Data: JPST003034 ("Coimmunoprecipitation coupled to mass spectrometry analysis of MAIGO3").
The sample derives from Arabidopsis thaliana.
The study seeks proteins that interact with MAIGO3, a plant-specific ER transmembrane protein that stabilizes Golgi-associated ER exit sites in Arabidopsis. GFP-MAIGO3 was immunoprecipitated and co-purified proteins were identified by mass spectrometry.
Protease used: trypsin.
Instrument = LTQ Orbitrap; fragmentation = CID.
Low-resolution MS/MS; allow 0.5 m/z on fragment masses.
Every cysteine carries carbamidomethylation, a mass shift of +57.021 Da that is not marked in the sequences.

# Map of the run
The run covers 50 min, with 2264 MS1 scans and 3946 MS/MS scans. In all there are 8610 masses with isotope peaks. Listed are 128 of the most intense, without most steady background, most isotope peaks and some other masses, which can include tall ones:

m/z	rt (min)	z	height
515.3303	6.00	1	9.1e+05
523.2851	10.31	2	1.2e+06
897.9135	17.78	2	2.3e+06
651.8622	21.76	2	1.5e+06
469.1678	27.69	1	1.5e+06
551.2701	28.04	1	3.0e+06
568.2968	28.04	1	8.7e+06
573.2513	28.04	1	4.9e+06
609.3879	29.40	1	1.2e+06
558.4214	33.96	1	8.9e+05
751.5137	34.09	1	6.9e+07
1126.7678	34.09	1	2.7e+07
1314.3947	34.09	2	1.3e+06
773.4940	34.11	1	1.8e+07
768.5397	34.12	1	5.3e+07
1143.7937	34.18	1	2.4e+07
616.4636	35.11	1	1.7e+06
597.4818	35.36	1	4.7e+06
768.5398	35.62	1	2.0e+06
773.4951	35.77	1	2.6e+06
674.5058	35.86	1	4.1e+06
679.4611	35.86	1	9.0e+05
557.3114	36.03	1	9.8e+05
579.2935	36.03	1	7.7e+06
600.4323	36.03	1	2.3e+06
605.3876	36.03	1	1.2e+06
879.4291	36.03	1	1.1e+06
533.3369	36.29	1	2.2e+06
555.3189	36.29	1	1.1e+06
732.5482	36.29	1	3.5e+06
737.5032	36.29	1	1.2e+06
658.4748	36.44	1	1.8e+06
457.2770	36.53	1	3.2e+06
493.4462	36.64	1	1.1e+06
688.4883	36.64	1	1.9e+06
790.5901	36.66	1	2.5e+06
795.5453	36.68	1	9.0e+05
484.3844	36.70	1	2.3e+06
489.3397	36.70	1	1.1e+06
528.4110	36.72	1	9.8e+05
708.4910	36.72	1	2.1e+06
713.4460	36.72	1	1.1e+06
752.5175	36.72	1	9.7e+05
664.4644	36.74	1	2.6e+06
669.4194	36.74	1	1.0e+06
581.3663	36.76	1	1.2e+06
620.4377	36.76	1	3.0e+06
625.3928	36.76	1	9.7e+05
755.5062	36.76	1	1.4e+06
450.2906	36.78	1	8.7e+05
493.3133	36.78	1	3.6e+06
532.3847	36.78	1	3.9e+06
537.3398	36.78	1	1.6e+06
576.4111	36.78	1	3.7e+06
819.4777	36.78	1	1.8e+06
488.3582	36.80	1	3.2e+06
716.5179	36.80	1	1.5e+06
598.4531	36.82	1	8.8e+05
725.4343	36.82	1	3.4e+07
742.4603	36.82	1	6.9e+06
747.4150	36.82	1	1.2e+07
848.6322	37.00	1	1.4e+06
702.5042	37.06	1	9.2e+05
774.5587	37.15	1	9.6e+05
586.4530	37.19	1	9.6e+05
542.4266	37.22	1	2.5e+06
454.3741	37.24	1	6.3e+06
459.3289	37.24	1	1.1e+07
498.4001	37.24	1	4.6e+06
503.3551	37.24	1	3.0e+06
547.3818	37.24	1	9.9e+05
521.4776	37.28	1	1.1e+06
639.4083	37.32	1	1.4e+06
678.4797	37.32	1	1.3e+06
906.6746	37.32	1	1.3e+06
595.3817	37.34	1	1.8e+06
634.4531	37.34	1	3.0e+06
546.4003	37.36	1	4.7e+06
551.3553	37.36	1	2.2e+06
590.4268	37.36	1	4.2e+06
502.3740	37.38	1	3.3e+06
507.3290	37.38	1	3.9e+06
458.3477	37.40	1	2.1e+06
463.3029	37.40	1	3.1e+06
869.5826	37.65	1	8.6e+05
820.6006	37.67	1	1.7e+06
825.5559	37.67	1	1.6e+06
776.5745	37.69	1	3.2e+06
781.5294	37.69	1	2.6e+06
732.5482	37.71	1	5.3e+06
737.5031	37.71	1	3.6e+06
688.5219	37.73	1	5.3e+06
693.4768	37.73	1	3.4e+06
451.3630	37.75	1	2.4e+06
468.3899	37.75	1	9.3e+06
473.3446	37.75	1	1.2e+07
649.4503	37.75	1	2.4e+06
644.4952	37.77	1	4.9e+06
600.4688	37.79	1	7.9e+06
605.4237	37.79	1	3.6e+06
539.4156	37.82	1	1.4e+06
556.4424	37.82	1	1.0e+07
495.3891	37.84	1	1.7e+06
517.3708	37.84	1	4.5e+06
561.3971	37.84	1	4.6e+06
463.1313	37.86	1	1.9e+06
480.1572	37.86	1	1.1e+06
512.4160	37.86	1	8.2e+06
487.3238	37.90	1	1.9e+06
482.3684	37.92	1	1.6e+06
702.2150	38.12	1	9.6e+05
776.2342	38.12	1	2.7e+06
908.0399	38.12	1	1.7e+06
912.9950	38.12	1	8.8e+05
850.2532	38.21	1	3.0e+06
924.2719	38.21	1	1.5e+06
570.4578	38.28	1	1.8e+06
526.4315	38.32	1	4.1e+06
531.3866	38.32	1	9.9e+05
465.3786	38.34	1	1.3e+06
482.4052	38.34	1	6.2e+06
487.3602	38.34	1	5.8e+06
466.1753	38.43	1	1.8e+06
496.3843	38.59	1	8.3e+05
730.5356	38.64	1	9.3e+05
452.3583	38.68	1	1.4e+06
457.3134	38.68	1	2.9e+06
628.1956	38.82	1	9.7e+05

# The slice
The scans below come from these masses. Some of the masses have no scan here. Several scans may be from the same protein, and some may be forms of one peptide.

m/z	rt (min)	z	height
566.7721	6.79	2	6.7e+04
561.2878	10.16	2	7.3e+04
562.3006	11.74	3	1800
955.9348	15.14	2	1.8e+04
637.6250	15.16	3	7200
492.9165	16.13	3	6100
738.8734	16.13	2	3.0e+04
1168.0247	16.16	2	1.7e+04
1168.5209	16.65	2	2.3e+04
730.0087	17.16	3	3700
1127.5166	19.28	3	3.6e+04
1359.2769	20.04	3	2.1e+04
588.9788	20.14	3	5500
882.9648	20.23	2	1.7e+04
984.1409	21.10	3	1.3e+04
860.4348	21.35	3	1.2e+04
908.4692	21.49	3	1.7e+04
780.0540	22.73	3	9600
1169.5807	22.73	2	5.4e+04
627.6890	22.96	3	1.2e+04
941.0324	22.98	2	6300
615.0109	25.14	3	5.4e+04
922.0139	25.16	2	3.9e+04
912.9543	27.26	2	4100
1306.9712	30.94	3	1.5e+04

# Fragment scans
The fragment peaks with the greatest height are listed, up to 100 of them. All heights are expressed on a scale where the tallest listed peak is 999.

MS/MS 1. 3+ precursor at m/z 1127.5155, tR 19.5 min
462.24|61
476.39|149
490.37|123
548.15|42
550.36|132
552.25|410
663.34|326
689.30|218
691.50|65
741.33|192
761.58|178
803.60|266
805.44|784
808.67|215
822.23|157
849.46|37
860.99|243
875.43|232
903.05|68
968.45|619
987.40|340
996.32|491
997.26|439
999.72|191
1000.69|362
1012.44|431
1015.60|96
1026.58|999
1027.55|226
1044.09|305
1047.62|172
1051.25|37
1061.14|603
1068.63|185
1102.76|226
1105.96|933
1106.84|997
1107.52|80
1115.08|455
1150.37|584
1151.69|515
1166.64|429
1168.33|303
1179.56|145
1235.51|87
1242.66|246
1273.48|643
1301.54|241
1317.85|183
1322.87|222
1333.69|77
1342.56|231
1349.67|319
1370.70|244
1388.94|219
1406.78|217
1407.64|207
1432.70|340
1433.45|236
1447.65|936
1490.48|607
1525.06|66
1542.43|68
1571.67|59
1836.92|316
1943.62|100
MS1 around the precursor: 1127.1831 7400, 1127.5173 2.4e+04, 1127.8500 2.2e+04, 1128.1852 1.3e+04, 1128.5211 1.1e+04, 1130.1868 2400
Peak identities: 462.24 [y4], 1150.37 [y10], 996.32 [y19^2], 1061.14 [y20^2 +E], 1168.33 [y22^2 +NT], 1432.70 [y27^2], 1490.48 [y28^2 +D], 1000.69 [b19^2], 1102.76 [y21-18^2], 1026.58 [b10-18], 1242.66 [b12-17], 1370.70 [b13-18], 1106.84 [b22-18^2], 1027.55 [b10-18 M+1]
Peptide candidates:
#1 SLLSDLDNSVNTEPENSQGSAADEDEISSSLR selected as M+1 - strong
Source protein: Trans-Golgi network-localized SYP41-interacting protein 1 (TNO1, F4I9A2)

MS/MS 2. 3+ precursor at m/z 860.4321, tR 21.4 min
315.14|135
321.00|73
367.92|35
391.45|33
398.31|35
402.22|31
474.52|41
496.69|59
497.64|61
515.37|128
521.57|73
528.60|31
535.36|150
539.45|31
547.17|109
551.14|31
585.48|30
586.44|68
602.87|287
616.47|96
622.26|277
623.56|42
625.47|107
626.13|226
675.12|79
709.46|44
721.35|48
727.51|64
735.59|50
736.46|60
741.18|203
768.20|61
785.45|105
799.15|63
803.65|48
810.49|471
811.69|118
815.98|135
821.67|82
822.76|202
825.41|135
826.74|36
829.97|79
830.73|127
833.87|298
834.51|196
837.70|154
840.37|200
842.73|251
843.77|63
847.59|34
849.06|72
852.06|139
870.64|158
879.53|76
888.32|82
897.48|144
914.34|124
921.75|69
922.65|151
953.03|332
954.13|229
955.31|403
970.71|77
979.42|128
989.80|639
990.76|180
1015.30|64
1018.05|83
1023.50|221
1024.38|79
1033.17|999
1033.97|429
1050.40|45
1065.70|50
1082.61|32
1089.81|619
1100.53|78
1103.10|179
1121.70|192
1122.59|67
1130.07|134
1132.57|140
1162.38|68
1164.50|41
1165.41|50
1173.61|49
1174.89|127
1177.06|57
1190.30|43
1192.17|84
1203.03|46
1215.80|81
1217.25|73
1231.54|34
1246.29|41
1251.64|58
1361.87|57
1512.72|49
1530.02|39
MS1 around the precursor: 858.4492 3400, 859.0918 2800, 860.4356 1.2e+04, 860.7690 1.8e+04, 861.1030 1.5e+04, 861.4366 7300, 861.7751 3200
Peak identities: 535.36 [y5], 622.26 [y6 +S], 735.59 [y7 +I], 1121.70 [y11], 625.47 [y12^2 +K], 675.12 [y13^2 +V], 833.87 [y16^2 +GEM], 989.80 [y19^2 +ALQ], 1033.17 [y20^2 +S], 1089.81 [y21^2 +L], 1190.30 [y23^2 +NS], 315.14 [b3 +AEN], 402.22 [b4 +S], 515.37 [b5 +L], 1100.53 [b11], 1231.54 [b12 +M], 829.97 [b16^2], 979.42 [b19^2 +GEI], 1130.07 [b22^2 +STL], 1173.61 [b23^2 +S], 1217.25 [b24^2 +S], 1082.61 [b11-18], 616.47 [b12^2 or y12-18^2], 897.48 [y17^2 or b9-17], 1122.59 [y11 M+1]
Peptide candidates:
#1 AENSLSALQGEMVKAEGEISTLSSK - very strong
Source protein: Trans-Golgi network-localized SYP41-interacting protein 1 (TNO1, F4I9A2)

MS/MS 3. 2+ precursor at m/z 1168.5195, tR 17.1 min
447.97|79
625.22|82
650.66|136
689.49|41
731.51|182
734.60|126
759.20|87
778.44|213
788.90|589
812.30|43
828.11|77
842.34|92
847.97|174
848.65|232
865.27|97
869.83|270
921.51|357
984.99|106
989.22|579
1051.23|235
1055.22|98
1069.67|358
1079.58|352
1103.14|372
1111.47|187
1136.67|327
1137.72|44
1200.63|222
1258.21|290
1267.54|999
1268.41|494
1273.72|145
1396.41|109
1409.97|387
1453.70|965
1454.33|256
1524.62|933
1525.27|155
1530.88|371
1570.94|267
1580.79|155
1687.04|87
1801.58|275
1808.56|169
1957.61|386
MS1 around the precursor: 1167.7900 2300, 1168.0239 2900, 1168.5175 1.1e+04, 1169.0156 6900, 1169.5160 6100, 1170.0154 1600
Peak identities: 650.66 [y6], 1079.58 [y10], 1136.67 [y11 +G], 1267.54 [y12 +M], 1396.41 [y13 +E], 1453.70 [y14 +G], 1524.62 [y15 +A], 1055.22 [y21^2], 1111.47 [y22^2 +I], 812.30 [b8], 1069.67 [b11 +AGE], 1200.63 [b12 +M], 1687.04 [b17], 1137.72 [y11 M+1], 1268.41 [y12 M+1]
Peptide candidates:
#1 NIGEN[Deamidated]GLLAGEMGNAEDDSTEAK - strong
#2 N[Deamidated]IGENGLLAGEMGNAEDDSTEAK - very weak
Source protein: Trans-Golgi network-localized SYP41-interacting protein 1 (TNO1, F4I9A2)

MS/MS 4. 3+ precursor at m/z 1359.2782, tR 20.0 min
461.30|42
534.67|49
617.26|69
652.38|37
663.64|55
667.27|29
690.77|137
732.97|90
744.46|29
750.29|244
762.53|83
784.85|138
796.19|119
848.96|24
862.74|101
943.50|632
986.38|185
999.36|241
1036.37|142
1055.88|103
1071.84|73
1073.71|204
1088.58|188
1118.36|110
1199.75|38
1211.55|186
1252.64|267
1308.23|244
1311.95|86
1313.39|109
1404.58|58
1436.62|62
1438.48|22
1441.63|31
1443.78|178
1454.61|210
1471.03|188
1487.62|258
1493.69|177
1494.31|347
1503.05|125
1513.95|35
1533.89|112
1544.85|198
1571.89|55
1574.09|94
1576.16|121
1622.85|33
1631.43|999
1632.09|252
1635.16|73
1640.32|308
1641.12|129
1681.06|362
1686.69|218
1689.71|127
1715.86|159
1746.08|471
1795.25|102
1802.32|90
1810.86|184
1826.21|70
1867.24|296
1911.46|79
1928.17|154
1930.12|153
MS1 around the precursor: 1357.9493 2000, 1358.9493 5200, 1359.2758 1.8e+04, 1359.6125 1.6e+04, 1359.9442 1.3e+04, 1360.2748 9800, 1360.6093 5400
Peak identities: 750.29 [y6], 986.38 [y8 +HV], 784.85 [y13^2], 943.50 [y16^2 +STE], 1073.71 [y18^2 +ME], 1252.64 [y22^2], 1438.48 [y25^2 +ENE], 1503.05 [y26^2 +Q], 1576.16 [y27^2 +F], 1640.32 [y28^2 +Q], 1689.71 [y29^2 +V], 1746.08 [y30^2 +L], 1810.86 [y31^2 +E], 1867.24 [y32^2 +L], 796.19 [b7], 1199.75 [b10 +QFQ], 1571.89 [b13 +ENE], 1686.69 [b14 +N[Deamidated]], 1311.95 [b23^2], 1211.55 [y10-17], 1436.62 [y12-17], 1308.23 [y23-18^2], 1493.69 [y26-18^2], 1715.86 [a15], 1681.06 [y29-18^2 or y29-17^2]
Peptide candidates:
#1 NNLLELVQFQENEN[Deamidated]GGEMESTEDPQELHVSECAQR selected as M+1 - strong
Source protein: Trans-Golgi network-localized SYP41-interacting protein 1 (TNO1, F4I9A2)

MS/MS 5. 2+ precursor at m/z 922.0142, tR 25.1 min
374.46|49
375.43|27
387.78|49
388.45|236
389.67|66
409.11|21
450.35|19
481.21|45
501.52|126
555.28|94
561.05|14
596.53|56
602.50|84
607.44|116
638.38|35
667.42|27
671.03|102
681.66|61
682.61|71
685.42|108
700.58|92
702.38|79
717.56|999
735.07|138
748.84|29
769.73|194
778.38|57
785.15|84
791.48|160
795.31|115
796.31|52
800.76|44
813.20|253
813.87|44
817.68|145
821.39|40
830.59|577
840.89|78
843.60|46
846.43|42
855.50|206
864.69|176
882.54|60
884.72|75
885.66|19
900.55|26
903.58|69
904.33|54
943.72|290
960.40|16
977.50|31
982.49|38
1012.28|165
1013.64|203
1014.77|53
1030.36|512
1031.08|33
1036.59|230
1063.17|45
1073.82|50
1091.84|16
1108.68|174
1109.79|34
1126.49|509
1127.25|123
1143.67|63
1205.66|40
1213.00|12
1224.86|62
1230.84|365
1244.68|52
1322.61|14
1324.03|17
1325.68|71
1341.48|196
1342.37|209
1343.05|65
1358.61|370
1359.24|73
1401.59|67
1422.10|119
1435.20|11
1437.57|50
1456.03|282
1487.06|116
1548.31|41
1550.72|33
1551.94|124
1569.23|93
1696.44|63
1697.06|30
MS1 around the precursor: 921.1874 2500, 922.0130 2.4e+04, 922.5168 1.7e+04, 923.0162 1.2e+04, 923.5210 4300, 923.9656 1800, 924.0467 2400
Peak identities: 388.45 [y3 +LQK], 501.52 [y4 +L], 602.50 [y5 +T], 717.56 [y6 +D], 830.59 [y7 +I], 943.72 [y8 +L], 1030.36 [y9 +S], 1143.67 [y10 +L], 1230.84 [y11 +S], 1358.61 [y12 +Q], 1487.06 [y13 +Q], 800.76 [y14^2 +L], 864.69 [y15^2 +Q], 900.55 [b8], 1013.64 [b9 +L], 1126.49 [b10 +I], 1456.03 [b13 +DTL], 1697.06 [b15 +LQ], 671.03 [y12-18^2], 735.07 [y13-18^2], 596.53 [b5-17], 682.61 [b6-18], 795.31 [b7-18], 882.54 [b8-18], 1108.68 [b10-18], 1224.86 [b11-17], 1325.68 [b12-17], 1551.94 [b14-17], 700.58 [b6 or y6-17], 796.31 [b7-18 M+1], 1014.77 [b9 M+1]
Peptide candidates:
#1 DQLQQSLSLIDTLLQK - very strong
Source protein: Trans-Golgi network-localized SYP41-interacting protein 1 (TNO1, F4I9A2)

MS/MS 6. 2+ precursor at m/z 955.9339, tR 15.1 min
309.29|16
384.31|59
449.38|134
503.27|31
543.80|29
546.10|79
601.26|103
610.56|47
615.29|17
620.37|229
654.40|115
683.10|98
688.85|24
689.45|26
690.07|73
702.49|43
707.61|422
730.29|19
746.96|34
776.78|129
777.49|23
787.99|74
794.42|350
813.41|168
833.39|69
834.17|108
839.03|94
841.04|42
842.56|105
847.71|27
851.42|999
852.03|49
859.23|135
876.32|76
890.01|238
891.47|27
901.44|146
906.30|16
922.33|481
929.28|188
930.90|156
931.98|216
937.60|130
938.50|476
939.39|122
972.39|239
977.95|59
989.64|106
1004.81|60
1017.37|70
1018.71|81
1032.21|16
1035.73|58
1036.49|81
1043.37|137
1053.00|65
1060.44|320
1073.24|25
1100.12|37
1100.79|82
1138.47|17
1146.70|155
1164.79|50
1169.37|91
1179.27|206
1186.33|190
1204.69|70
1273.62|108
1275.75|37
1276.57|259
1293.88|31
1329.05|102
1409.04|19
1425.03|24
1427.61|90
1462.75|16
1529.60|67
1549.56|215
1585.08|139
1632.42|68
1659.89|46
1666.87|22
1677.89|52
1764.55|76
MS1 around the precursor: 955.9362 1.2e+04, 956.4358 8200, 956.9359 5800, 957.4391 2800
Peak identities: 449.38 [y4], 620.37 [y6 +GN], 707.61 [y7 +S], 794.42 [y8 +S], 851.42 [y9 +G], 922.33 [y10 +A], 1035.73 [y11 +L], 1164.79 [y12 +E], 842.56 [y16^2], 876.32 [b7], 989.64 [b8 +L], 1060.44 [b9 +A], 1204.69 [b11 +GS], 1462.75 [b14 +SGN], 1549.56 [b15 +S], 1677.89 [b16 +Q], 689.45 [y7-18], 777.49 [y8-17], 1146.70 [y12-18], 1275.75 [y13-18], 1276.57 [y13-17], 1666.87 [y16-17], 309.29 [b3-18], 601.26 [b5-17], 730.29 [b6-17], 859.23 [b7-17], 972.39 [b8-17], 1043.37 [b9-17], 1273.62 [b12-18], 1659.89 [b16-18]
Peptide candidates:
#1 LNVCMEELAGSSGNSQSK - very strong
Source protein: Trans-Golgi network-localized SYP41-interacting protein 1 (TNO1, F4I9A2)

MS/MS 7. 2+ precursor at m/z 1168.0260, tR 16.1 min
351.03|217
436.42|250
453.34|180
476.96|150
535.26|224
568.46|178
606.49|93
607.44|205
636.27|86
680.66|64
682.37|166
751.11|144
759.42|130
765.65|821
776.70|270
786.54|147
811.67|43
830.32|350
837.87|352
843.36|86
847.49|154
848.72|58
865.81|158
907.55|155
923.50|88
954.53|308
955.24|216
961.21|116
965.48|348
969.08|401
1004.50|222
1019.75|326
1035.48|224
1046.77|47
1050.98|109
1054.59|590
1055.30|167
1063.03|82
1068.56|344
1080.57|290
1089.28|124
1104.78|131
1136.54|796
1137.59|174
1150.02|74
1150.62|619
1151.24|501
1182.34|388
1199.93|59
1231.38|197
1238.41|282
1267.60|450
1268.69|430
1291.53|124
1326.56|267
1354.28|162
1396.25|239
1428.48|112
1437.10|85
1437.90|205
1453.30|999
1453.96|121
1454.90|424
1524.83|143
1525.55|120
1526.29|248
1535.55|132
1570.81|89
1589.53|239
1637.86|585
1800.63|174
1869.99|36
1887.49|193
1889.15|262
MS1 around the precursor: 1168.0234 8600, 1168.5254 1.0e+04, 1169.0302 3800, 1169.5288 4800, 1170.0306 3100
Peak identities: 535.26 [y5], 965.48 [y9], 1136.54 [y11 +GN], 1267.60 [y12 +M], 1637.86 [y16], 1054.59 [y21^2], 811.67 [b8], 1068.56 [b11 +AGE], 1570.81 [b16], 1869.99 [b19-18], 1137.59 [y11 M+1], 1268.69 [y12 M+1]
Peptide candidates:
#1 NIGENGLLAGEMGNAEDDSTEAK - very strong
Source protein: Trans-Golgi network-localized SYP41-interacting protein 1 (TNO1, F4I9A2)

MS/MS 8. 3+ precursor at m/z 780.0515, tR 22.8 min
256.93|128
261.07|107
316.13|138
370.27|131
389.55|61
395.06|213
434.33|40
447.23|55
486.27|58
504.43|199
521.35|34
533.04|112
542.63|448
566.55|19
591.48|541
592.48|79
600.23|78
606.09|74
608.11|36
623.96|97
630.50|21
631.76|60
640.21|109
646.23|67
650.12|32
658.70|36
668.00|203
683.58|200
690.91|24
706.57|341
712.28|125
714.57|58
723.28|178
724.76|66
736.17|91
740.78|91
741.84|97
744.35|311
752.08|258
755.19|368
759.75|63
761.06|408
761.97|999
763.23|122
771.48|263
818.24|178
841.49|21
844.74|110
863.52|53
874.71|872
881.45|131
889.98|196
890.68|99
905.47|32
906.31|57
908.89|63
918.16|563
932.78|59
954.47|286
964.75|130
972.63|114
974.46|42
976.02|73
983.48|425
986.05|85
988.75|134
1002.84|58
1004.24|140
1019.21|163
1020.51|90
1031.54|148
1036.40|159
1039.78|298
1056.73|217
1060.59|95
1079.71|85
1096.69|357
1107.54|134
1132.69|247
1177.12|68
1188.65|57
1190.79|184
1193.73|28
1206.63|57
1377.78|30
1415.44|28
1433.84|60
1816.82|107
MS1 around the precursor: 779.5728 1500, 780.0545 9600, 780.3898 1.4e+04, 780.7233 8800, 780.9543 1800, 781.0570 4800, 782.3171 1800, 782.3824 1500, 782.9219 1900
Peak identities: 389.55 [y3 +ELK], 504.43 [y4 +D], 591.48 [y5 +S], 905.47 [y8 +SNL], 1132.69 [y10 +QV], 740.78 [y13^2 +ISF], 889.98 [y16^2 +GEL], 983.48 [y18^2 +GE], 1039.78 [y19^2 +L], 261.07 [b2 +EM], 972.63 [b9], 1206.63 [b11 +SF], 668.00 [b12^2 +Q], 1433.84 [b13 +V], 761.06 [b14^2 +S], 818.24 [b15^2 +N], 874.71 [b16^2 +L], 918.16 [b17^2 +S], 1096.69 [b20^2 +DEL], 486.27 [y4-18], 841.49 [b8-18], 521.35 [b10-18^2], 1188.65 [b11-18], 752.08 [b14-18^2], 954.47 [b9-18 or y17^2], 592.48 [y5 M+1]
Peptide candidates:
#1 EMLGEGELISFQVSNLSDELK - very strong
Source protein: Trans-Golgi network-localized SYP41-interacting protein 1 (TNO1, F4I9A2)

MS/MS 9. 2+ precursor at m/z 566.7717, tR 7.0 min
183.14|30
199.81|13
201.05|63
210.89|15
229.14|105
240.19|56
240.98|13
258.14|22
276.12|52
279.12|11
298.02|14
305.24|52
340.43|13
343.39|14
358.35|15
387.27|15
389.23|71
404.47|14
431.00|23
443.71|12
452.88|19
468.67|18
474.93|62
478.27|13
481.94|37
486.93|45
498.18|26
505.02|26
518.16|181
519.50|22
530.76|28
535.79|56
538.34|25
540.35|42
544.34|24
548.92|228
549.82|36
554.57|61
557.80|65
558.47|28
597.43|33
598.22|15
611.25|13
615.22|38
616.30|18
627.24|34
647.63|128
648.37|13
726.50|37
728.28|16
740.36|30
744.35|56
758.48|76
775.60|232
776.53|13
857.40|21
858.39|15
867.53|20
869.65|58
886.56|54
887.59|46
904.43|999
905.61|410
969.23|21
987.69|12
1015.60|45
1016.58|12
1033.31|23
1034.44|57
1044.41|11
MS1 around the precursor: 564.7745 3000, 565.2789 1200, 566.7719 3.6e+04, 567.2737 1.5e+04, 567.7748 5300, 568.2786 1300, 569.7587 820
Peak identities: 276.12 [y2 +EK], 389.23 [y3 +I], 518.16 [y4 +E], 775.60 [y6 +QE], 904.43 [y7 +E], 229.14 [b2 +VE], 615.22 [b5 +EQE], 744.35 [b6 +E], 857.40 [b7 +I], 258.14 [y2-18], 201.05 [a2], 557.80 [prec-18^2], 616.30 [b5 M+1], 776.53 [y6 M+1], 905.61 [y7 M+1]
Peptide candidates:
#1 VEEQEEIEK - very strong
Source protein: Trans-Golgi network-localized SYP41-interacting protein 1 (TNO1, F4I9A2)

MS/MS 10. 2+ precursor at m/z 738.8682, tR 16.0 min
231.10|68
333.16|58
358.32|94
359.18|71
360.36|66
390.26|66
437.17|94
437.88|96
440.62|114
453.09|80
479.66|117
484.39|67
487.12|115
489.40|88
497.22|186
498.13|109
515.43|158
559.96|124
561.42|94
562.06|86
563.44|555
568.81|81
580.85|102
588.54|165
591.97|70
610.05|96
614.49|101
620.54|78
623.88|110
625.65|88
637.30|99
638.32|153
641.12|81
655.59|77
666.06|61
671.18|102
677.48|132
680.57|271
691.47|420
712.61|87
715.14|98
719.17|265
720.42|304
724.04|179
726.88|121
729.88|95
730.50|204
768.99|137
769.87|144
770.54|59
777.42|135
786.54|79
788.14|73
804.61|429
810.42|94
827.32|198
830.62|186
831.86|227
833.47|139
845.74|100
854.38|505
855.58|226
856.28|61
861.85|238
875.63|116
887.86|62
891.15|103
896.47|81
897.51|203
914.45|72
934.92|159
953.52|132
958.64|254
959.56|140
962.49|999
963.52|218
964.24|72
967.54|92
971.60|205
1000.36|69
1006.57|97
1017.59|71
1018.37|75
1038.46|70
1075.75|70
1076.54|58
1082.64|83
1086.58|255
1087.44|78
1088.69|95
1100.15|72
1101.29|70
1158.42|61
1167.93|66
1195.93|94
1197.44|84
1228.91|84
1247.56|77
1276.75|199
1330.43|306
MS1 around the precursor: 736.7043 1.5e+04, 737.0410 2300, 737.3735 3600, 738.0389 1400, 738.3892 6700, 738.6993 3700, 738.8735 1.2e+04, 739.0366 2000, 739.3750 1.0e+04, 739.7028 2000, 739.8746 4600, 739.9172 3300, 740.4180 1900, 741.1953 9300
Peak identities: 563.44 [y5], 691.47 [y6 +Q], 804.61 [y7 +L], 875.63 [y8 +A], 962.49 [y9 +S], 1075.75 [y10 +L], 1276.75 [y12 +NS], 515.43 [b5], 914.45 [b9], 971.60 [b10 +G], 896.47 [b9-18], 897.51 [b9-17], 953.52 [b10-18], 1082.64 [b11-18], 729.88 [prec-18^2], 963.52 [y9 M+1]
Peptide candidates:
#1 AENSLSALQGEMVK - strong
Source protein: Trans-Golgi network-localized SYP41-interacting protein 1 (TNO1, F4I9A2)

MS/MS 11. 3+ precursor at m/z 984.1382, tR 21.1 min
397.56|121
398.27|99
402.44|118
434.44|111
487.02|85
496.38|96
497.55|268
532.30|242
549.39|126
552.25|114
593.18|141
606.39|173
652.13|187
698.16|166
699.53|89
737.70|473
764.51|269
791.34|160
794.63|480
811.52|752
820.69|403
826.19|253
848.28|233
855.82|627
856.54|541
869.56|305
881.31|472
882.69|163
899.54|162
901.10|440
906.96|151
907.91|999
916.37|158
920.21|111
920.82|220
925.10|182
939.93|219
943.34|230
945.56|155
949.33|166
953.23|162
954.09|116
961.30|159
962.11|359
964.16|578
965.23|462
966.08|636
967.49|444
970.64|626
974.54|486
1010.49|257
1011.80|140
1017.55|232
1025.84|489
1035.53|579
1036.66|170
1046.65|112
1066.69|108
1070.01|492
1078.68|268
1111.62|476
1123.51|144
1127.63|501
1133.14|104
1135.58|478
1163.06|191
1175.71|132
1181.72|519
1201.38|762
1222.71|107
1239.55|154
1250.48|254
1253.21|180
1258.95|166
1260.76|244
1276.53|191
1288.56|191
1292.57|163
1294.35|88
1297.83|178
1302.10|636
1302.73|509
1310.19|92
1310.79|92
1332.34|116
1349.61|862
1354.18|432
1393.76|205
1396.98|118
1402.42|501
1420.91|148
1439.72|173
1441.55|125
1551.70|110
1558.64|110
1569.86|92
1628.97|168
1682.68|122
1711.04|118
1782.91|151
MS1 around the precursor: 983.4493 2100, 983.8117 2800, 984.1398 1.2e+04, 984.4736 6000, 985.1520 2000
Peak identities: 434.44 [y4], 549.39 [y5 +D], 794.63 [y7 +NM], 881.31 [y8 +S], 1010.49 [y9 +E], 1111.62 [y10 +T], 1239.55 [y11 +Q], 1310.79 [y12 +A], 1782.91 [y16], 869.56 [y24^3], 552.25 [b5], 967.49 [b9], 820.69 [b15^2], 1711.04 [b16 +A], 855.82 [b16^2], 920.21 [b17^2 +Q], 970.64 [b18^2 +T], 1078.68 [b20^2 +ES], 1135.58 [b21^2 +N], 1201.38 [b22^2 +M], 1258.95 [b23^2 +D], 1302.10 [b24^2 +S], 1402.42 [b26^2 +LS], 532.30 [y5-17], 1292.57 [y12-18], 811.52 [b15-18^2]
Peptide candidates:
#1 LTEAHSTINSLEETLAQTESNMDSLSK selected as M+1 - moderate
#2 LTEAHSTIN[Deamidated]SLEETLAQTESNMDSLSK - very weak
Source protein: Trans-Golgi network-localized SYP41-interacting protein 1 (TNO1, F4I9A2)

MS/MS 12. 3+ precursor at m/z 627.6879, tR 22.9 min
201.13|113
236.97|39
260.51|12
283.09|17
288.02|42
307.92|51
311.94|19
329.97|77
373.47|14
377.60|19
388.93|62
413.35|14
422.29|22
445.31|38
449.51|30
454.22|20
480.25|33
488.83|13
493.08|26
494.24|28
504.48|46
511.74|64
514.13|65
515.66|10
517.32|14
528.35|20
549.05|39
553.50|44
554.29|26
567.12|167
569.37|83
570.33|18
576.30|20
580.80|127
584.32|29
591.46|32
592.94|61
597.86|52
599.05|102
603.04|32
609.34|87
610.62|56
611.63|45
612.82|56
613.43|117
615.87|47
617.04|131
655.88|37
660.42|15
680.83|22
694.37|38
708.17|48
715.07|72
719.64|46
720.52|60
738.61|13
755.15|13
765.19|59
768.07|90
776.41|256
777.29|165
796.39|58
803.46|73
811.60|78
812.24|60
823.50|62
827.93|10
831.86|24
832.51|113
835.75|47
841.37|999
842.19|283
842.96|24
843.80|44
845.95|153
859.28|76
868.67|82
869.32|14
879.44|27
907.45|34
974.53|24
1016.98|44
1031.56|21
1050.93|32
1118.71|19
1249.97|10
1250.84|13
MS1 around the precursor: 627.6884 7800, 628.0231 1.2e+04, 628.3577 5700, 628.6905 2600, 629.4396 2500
Peak identities: 974.53 [y8], 612.82 [y10^2 +HL], 776.41 [y13^2 +IIT], 201.13 [b2 +SL], 329.97 [b3 +E], 907.45 [b8], 511.74 [b9^2 +D], 841.37 [y14^2 or y7-18]
Peptide candidates:
#1 SLEIITHLDNLQMLLK - very strong
Source protein: Trans-Golgi network-localized SYP41-interacting protein 1 (TNO1, F4I9A2)

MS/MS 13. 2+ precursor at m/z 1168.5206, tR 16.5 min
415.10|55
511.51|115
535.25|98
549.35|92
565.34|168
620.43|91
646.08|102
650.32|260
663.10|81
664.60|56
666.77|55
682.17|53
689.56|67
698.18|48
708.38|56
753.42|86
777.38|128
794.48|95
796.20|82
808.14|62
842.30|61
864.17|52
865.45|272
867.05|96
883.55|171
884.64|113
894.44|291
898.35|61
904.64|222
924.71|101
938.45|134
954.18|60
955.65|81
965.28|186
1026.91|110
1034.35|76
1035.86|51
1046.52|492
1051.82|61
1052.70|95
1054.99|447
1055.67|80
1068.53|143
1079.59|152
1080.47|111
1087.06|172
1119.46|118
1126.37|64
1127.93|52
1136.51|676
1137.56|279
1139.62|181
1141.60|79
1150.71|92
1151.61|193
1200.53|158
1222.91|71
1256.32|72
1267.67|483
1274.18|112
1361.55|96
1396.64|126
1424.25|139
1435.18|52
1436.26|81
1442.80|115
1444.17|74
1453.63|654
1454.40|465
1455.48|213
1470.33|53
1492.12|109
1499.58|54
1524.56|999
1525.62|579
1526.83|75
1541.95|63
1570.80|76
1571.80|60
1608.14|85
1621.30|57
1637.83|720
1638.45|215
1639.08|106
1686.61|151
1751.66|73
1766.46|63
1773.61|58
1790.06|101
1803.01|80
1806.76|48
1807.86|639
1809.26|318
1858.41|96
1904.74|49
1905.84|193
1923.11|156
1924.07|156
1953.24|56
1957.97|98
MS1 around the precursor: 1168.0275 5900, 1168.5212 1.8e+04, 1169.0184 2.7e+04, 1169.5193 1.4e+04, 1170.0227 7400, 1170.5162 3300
Same precursor as scan 3. Recurring here: that scan's y6, y10, y11, y12, y13, y14, y15 and y21^2.
Peak identities: 535.25 [y5], 650.32 [y6 +D], 894.44 [y8 +ED], 1079.59 [y10 +NA], 1136.51 [y11 +G], 1267.67 [y12 +M], 1396.64 [y13 +E], 1453.63 [y14 +G], 1524.56 [y15 +A], 1637.83 [y16 +L], 1807.86 [y18 +GL], 904.64 [y18^2], 1054.99 [y21^2 +GEN[Deamidated]], 883.55 [b9], 1200.53 [b12 +GEM], 1442.80 [b15 +GNA], 1119.46 [y11-17], 867.05 [y17-18^2], 1905.84 [y19-17], 794.48 [b8-18], 865.45 [b9-18], 884.64 [b9 M+1], 1080.47 [y10 M+1], 1137.56 [y11 M+1], 1525.62 [y15 M+1]
Peptide candidates:
#1 NIGEN[Deamidated]GLLAGEMGNAEDDSTEAK - strong
Source protein: Trans-Golgi network-localized SYP41-interacting protein 1 (TNO1, F4I9A2)

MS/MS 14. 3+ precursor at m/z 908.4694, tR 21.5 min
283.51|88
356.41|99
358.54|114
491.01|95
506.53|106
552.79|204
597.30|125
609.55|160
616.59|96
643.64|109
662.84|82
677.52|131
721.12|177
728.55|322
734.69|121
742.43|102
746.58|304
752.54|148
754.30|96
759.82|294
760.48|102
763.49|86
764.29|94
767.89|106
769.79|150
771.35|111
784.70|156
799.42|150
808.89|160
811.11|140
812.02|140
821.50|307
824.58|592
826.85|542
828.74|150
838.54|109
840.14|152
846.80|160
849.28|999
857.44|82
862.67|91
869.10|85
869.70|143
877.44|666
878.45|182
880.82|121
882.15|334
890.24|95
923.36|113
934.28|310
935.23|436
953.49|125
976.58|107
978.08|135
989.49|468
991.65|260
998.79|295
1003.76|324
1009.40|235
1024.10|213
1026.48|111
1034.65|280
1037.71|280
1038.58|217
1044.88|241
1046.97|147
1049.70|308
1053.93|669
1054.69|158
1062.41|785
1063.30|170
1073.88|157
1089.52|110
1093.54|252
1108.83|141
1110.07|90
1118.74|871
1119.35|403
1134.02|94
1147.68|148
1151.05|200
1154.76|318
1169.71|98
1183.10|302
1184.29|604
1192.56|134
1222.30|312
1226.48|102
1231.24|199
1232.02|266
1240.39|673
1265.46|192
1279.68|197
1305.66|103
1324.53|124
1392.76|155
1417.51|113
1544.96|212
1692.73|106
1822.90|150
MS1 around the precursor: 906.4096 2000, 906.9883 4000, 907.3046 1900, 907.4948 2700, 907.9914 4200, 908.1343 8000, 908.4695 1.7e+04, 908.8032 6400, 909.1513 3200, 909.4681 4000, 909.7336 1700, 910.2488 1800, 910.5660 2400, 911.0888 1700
Peak identities: 862.67 [y7], 976.58 [y8 +N], 552.79 [y9^2 +K], 1324.53 [y11 +GY], 662.84 [y11^2], 769.79 [y13^2 +VD], 849.28 [y15^2 +GT], 877.44 [y16^2 +G], 934.28 [y17^2 +L], 1062.41 [y19^2 +QQ], 1118.74 [y20^2 +L], 1183.10 [y21^2 +E], 826.85 [y22^3 +L], 1026.48 [b9], 838.54 [b7-18], 1222.30 [b22-18^2], 728.55 [b14^2 or b6]
Peptide candidates:
#1 LMLELQQLGGTVDGYKNQIDMLSR selected as M+1 - strong
#2 LMLELQQ[Deamidated]LGGTVDGYKNQIDMLSR - very weak
Source protein: Trans-Golgi network-localized SYP41-interacting protein 1 (TNO1, F4I9A2)

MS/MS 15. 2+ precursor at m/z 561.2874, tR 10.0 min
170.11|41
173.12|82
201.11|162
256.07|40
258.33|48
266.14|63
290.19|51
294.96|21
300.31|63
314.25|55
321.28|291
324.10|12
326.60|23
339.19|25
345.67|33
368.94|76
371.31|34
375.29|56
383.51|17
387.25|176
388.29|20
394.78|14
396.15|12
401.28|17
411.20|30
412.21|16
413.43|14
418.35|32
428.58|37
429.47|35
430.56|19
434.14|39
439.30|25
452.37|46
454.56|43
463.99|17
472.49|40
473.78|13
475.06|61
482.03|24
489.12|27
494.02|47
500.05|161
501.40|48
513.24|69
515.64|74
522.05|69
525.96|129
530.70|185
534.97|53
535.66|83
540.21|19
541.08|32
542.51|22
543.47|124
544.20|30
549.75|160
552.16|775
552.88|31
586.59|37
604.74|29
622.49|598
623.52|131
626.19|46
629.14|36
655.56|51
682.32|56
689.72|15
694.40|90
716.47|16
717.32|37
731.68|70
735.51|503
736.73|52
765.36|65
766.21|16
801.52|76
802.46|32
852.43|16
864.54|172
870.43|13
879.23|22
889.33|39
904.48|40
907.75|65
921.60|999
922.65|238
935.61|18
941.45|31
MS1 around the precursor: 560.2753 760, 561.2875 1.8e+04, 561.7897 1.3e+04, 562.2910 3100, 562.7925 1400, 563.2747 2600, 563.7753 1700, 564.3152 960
Peak identities: 321.28 [y3 +SSK], 622.49 [y6 +STL], 735.51 [y7 +I], 864.54 [y8 +E], 921.60 [y9 +G], 525.96 [y10^2 +E], 201.11 [b2 +AE], 258.33 [b3 +G], 387.25 [b4 +E], 801.52 [b8], 173.12 [a2], 552.16 [prec-18^2], 388.29 [b4 M+1], 623.52 [y6 M+1], 802.46 [b8 M+1], 922.65 [y9 M+1]
Peptide candidates:
#1 AEGEISTLSSK - very strong
Source protein: Trans-Golgi network-localized SYP41-interacting protein 1 (TNO1, F4I9A2)

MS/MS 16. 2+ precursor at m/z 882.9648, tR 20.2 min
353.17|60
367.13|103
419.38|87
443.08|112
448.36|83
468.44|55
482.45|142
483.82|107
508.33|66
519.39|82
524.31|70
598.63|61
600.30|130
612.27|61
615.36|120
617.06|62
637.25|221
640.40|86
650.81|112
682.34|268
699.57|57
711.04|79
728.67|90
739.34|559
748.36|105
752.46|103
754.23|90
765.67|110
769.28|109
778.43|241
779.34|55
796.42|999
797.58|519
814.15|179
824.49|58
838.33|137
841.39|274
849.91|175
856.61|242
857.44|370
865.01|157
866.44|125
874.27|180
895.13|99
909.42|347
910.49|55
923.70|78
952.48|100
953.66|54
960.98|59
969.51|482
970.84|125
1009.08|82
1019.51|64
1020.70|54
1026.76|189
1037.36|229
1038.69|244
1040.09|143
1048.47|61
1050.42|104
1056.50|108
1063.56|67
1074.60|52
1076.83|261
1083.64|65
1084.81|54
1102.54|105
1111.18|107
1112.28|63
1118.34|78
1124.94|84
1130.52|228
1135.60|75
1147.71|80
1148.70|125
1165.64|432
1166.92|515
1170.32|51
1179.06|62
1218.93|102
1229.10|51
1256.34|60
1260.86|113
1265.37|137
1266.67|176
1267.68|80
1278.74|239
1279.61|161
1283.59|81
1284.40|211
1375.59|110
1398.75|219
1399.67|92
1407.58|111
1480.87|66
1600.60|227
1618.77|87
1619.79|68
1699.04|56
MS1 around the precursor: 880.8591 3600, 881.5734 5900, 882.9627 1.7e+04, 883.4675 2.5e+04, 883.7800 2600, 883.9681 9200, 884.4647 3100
Peak identities: 367.13 [y3 +GYK], 682.34 [y6 +TVD], 739.34 [y7 +G], 796.42 [y8 +G], 909.42 [y9 +L], 519.39 [y10^2 +Q], 1165.64 [y11 +Q], 1278.74 [y12 +L], 1407.58 [y13 +E], 600.30 [b5], 856.61 [b7 +QQ], 969.51 [b8 +L], 1083.64 [b10 +GG], 1283.59 [b12 +TV], 1398.75 [b13 +D], 1618.77 [b15 +GY], 778.43 [y8-18], 1019.51 [y10-18], 952.48 [b8-17], 1266.67 [b12-17], 874.27 [prec-18^2], 797.58 [y8 M+1], 910.49 [y9 M+1], 953.66 [b8-17 M+1], 1084.81 [b10 M+1], 1267.68 [b12-17 M+1], 1279.61 [y12 M+1], 1399.67 [b13 M+1], 1619.79 [b15 M+1]
Peptide candidates:
#1 LMLELQQLGGTVDGYK - very strong
Source protein: Trans-Golgi network-localized SYP41-interacting protein 1 (TNO1, F4I9A2)

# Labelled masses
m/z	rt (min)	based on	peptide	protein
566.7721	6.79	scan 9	VEEQEEIEK	TNO1
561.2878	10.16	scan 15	AEGEISTLSSK	TNO1
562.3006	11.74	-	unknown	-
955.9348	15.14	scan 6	LNVCMEELAGSSGNSQSK	TNO1
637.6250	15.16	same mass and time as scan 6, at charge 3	LNVCMEELAGSSGNSQSK	TNO1
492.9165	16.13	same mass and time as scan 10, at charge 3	AENSLSALQGEMVK	TNO1
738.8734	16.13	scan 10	AENSLSALQGEMVK	TNO1
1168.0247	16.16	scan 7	NIGENGLLAGEMGNAEDDSTEAK	TNO1
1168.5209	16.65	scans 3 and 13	NIGEN[Deamidated]GLLAGEMGNAEDDSTEAK (site uncertain)	TNO1
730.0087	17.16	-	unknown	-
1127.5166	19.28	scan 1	SLLSDLDNSVNTEPENSQGSAADEDEISSSLR selected as M+1	TNO1
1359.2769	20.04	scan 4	NNLLELVQFQENEN[Deamidated]GGEMESTEDPQELHVSECAQR selected as M+1	TNO1
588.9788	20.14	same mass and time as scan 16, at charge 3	LMLELQQLGGTVDGYK	TNO1
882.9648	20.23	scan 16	LMLELQQLGGTVDGYK	TNO1
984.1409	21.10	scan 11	LTEAHSTINSLEETLAQTESNMDSLSK selected as M+1 (uncertain)	TNO1
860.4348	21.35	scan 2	AENSLSALQGEMVKAEGEISTLSSK	TNO1
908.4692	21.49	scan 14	LMLELQQLGGTVDGYKNQIDMLSR selected as M+1	TNO1
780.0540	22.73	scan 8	EMLGEGELISFQVSNLSDELK	TNO1
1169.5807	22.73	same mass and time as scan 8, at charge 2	EMLGEGELISFQVSNLSDELK	TNO1
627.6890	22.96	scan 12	SLEIITHLDNLQMLLK	TNO1
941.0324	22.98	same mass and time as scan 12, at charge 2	SLEIITHLDNLQMLLK	TNO1
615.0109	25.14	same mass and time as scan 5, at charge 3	DQLQQSLSLIDTLLQK	TNO1
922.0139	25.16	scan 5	DQLQQSLSLIDTLLQK	TNO1
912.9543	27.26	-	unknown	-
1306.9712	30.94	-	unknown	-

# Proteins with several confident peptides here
- Scans 1, 2, 3, 4, 5, 6, 7, 8, 9, 10, 11, 12, 13, 14, 15 and 16: 14 peptides of Trans-Golgi network-localized SYP41-interacting protein 1 (TNO1, F4I9A2). These scans cover residues 672-692, 757-780, 800-815, 853-861, 985-1011, 1058-1116, 1148-1202 and 1299-1333 of its 1767 residues.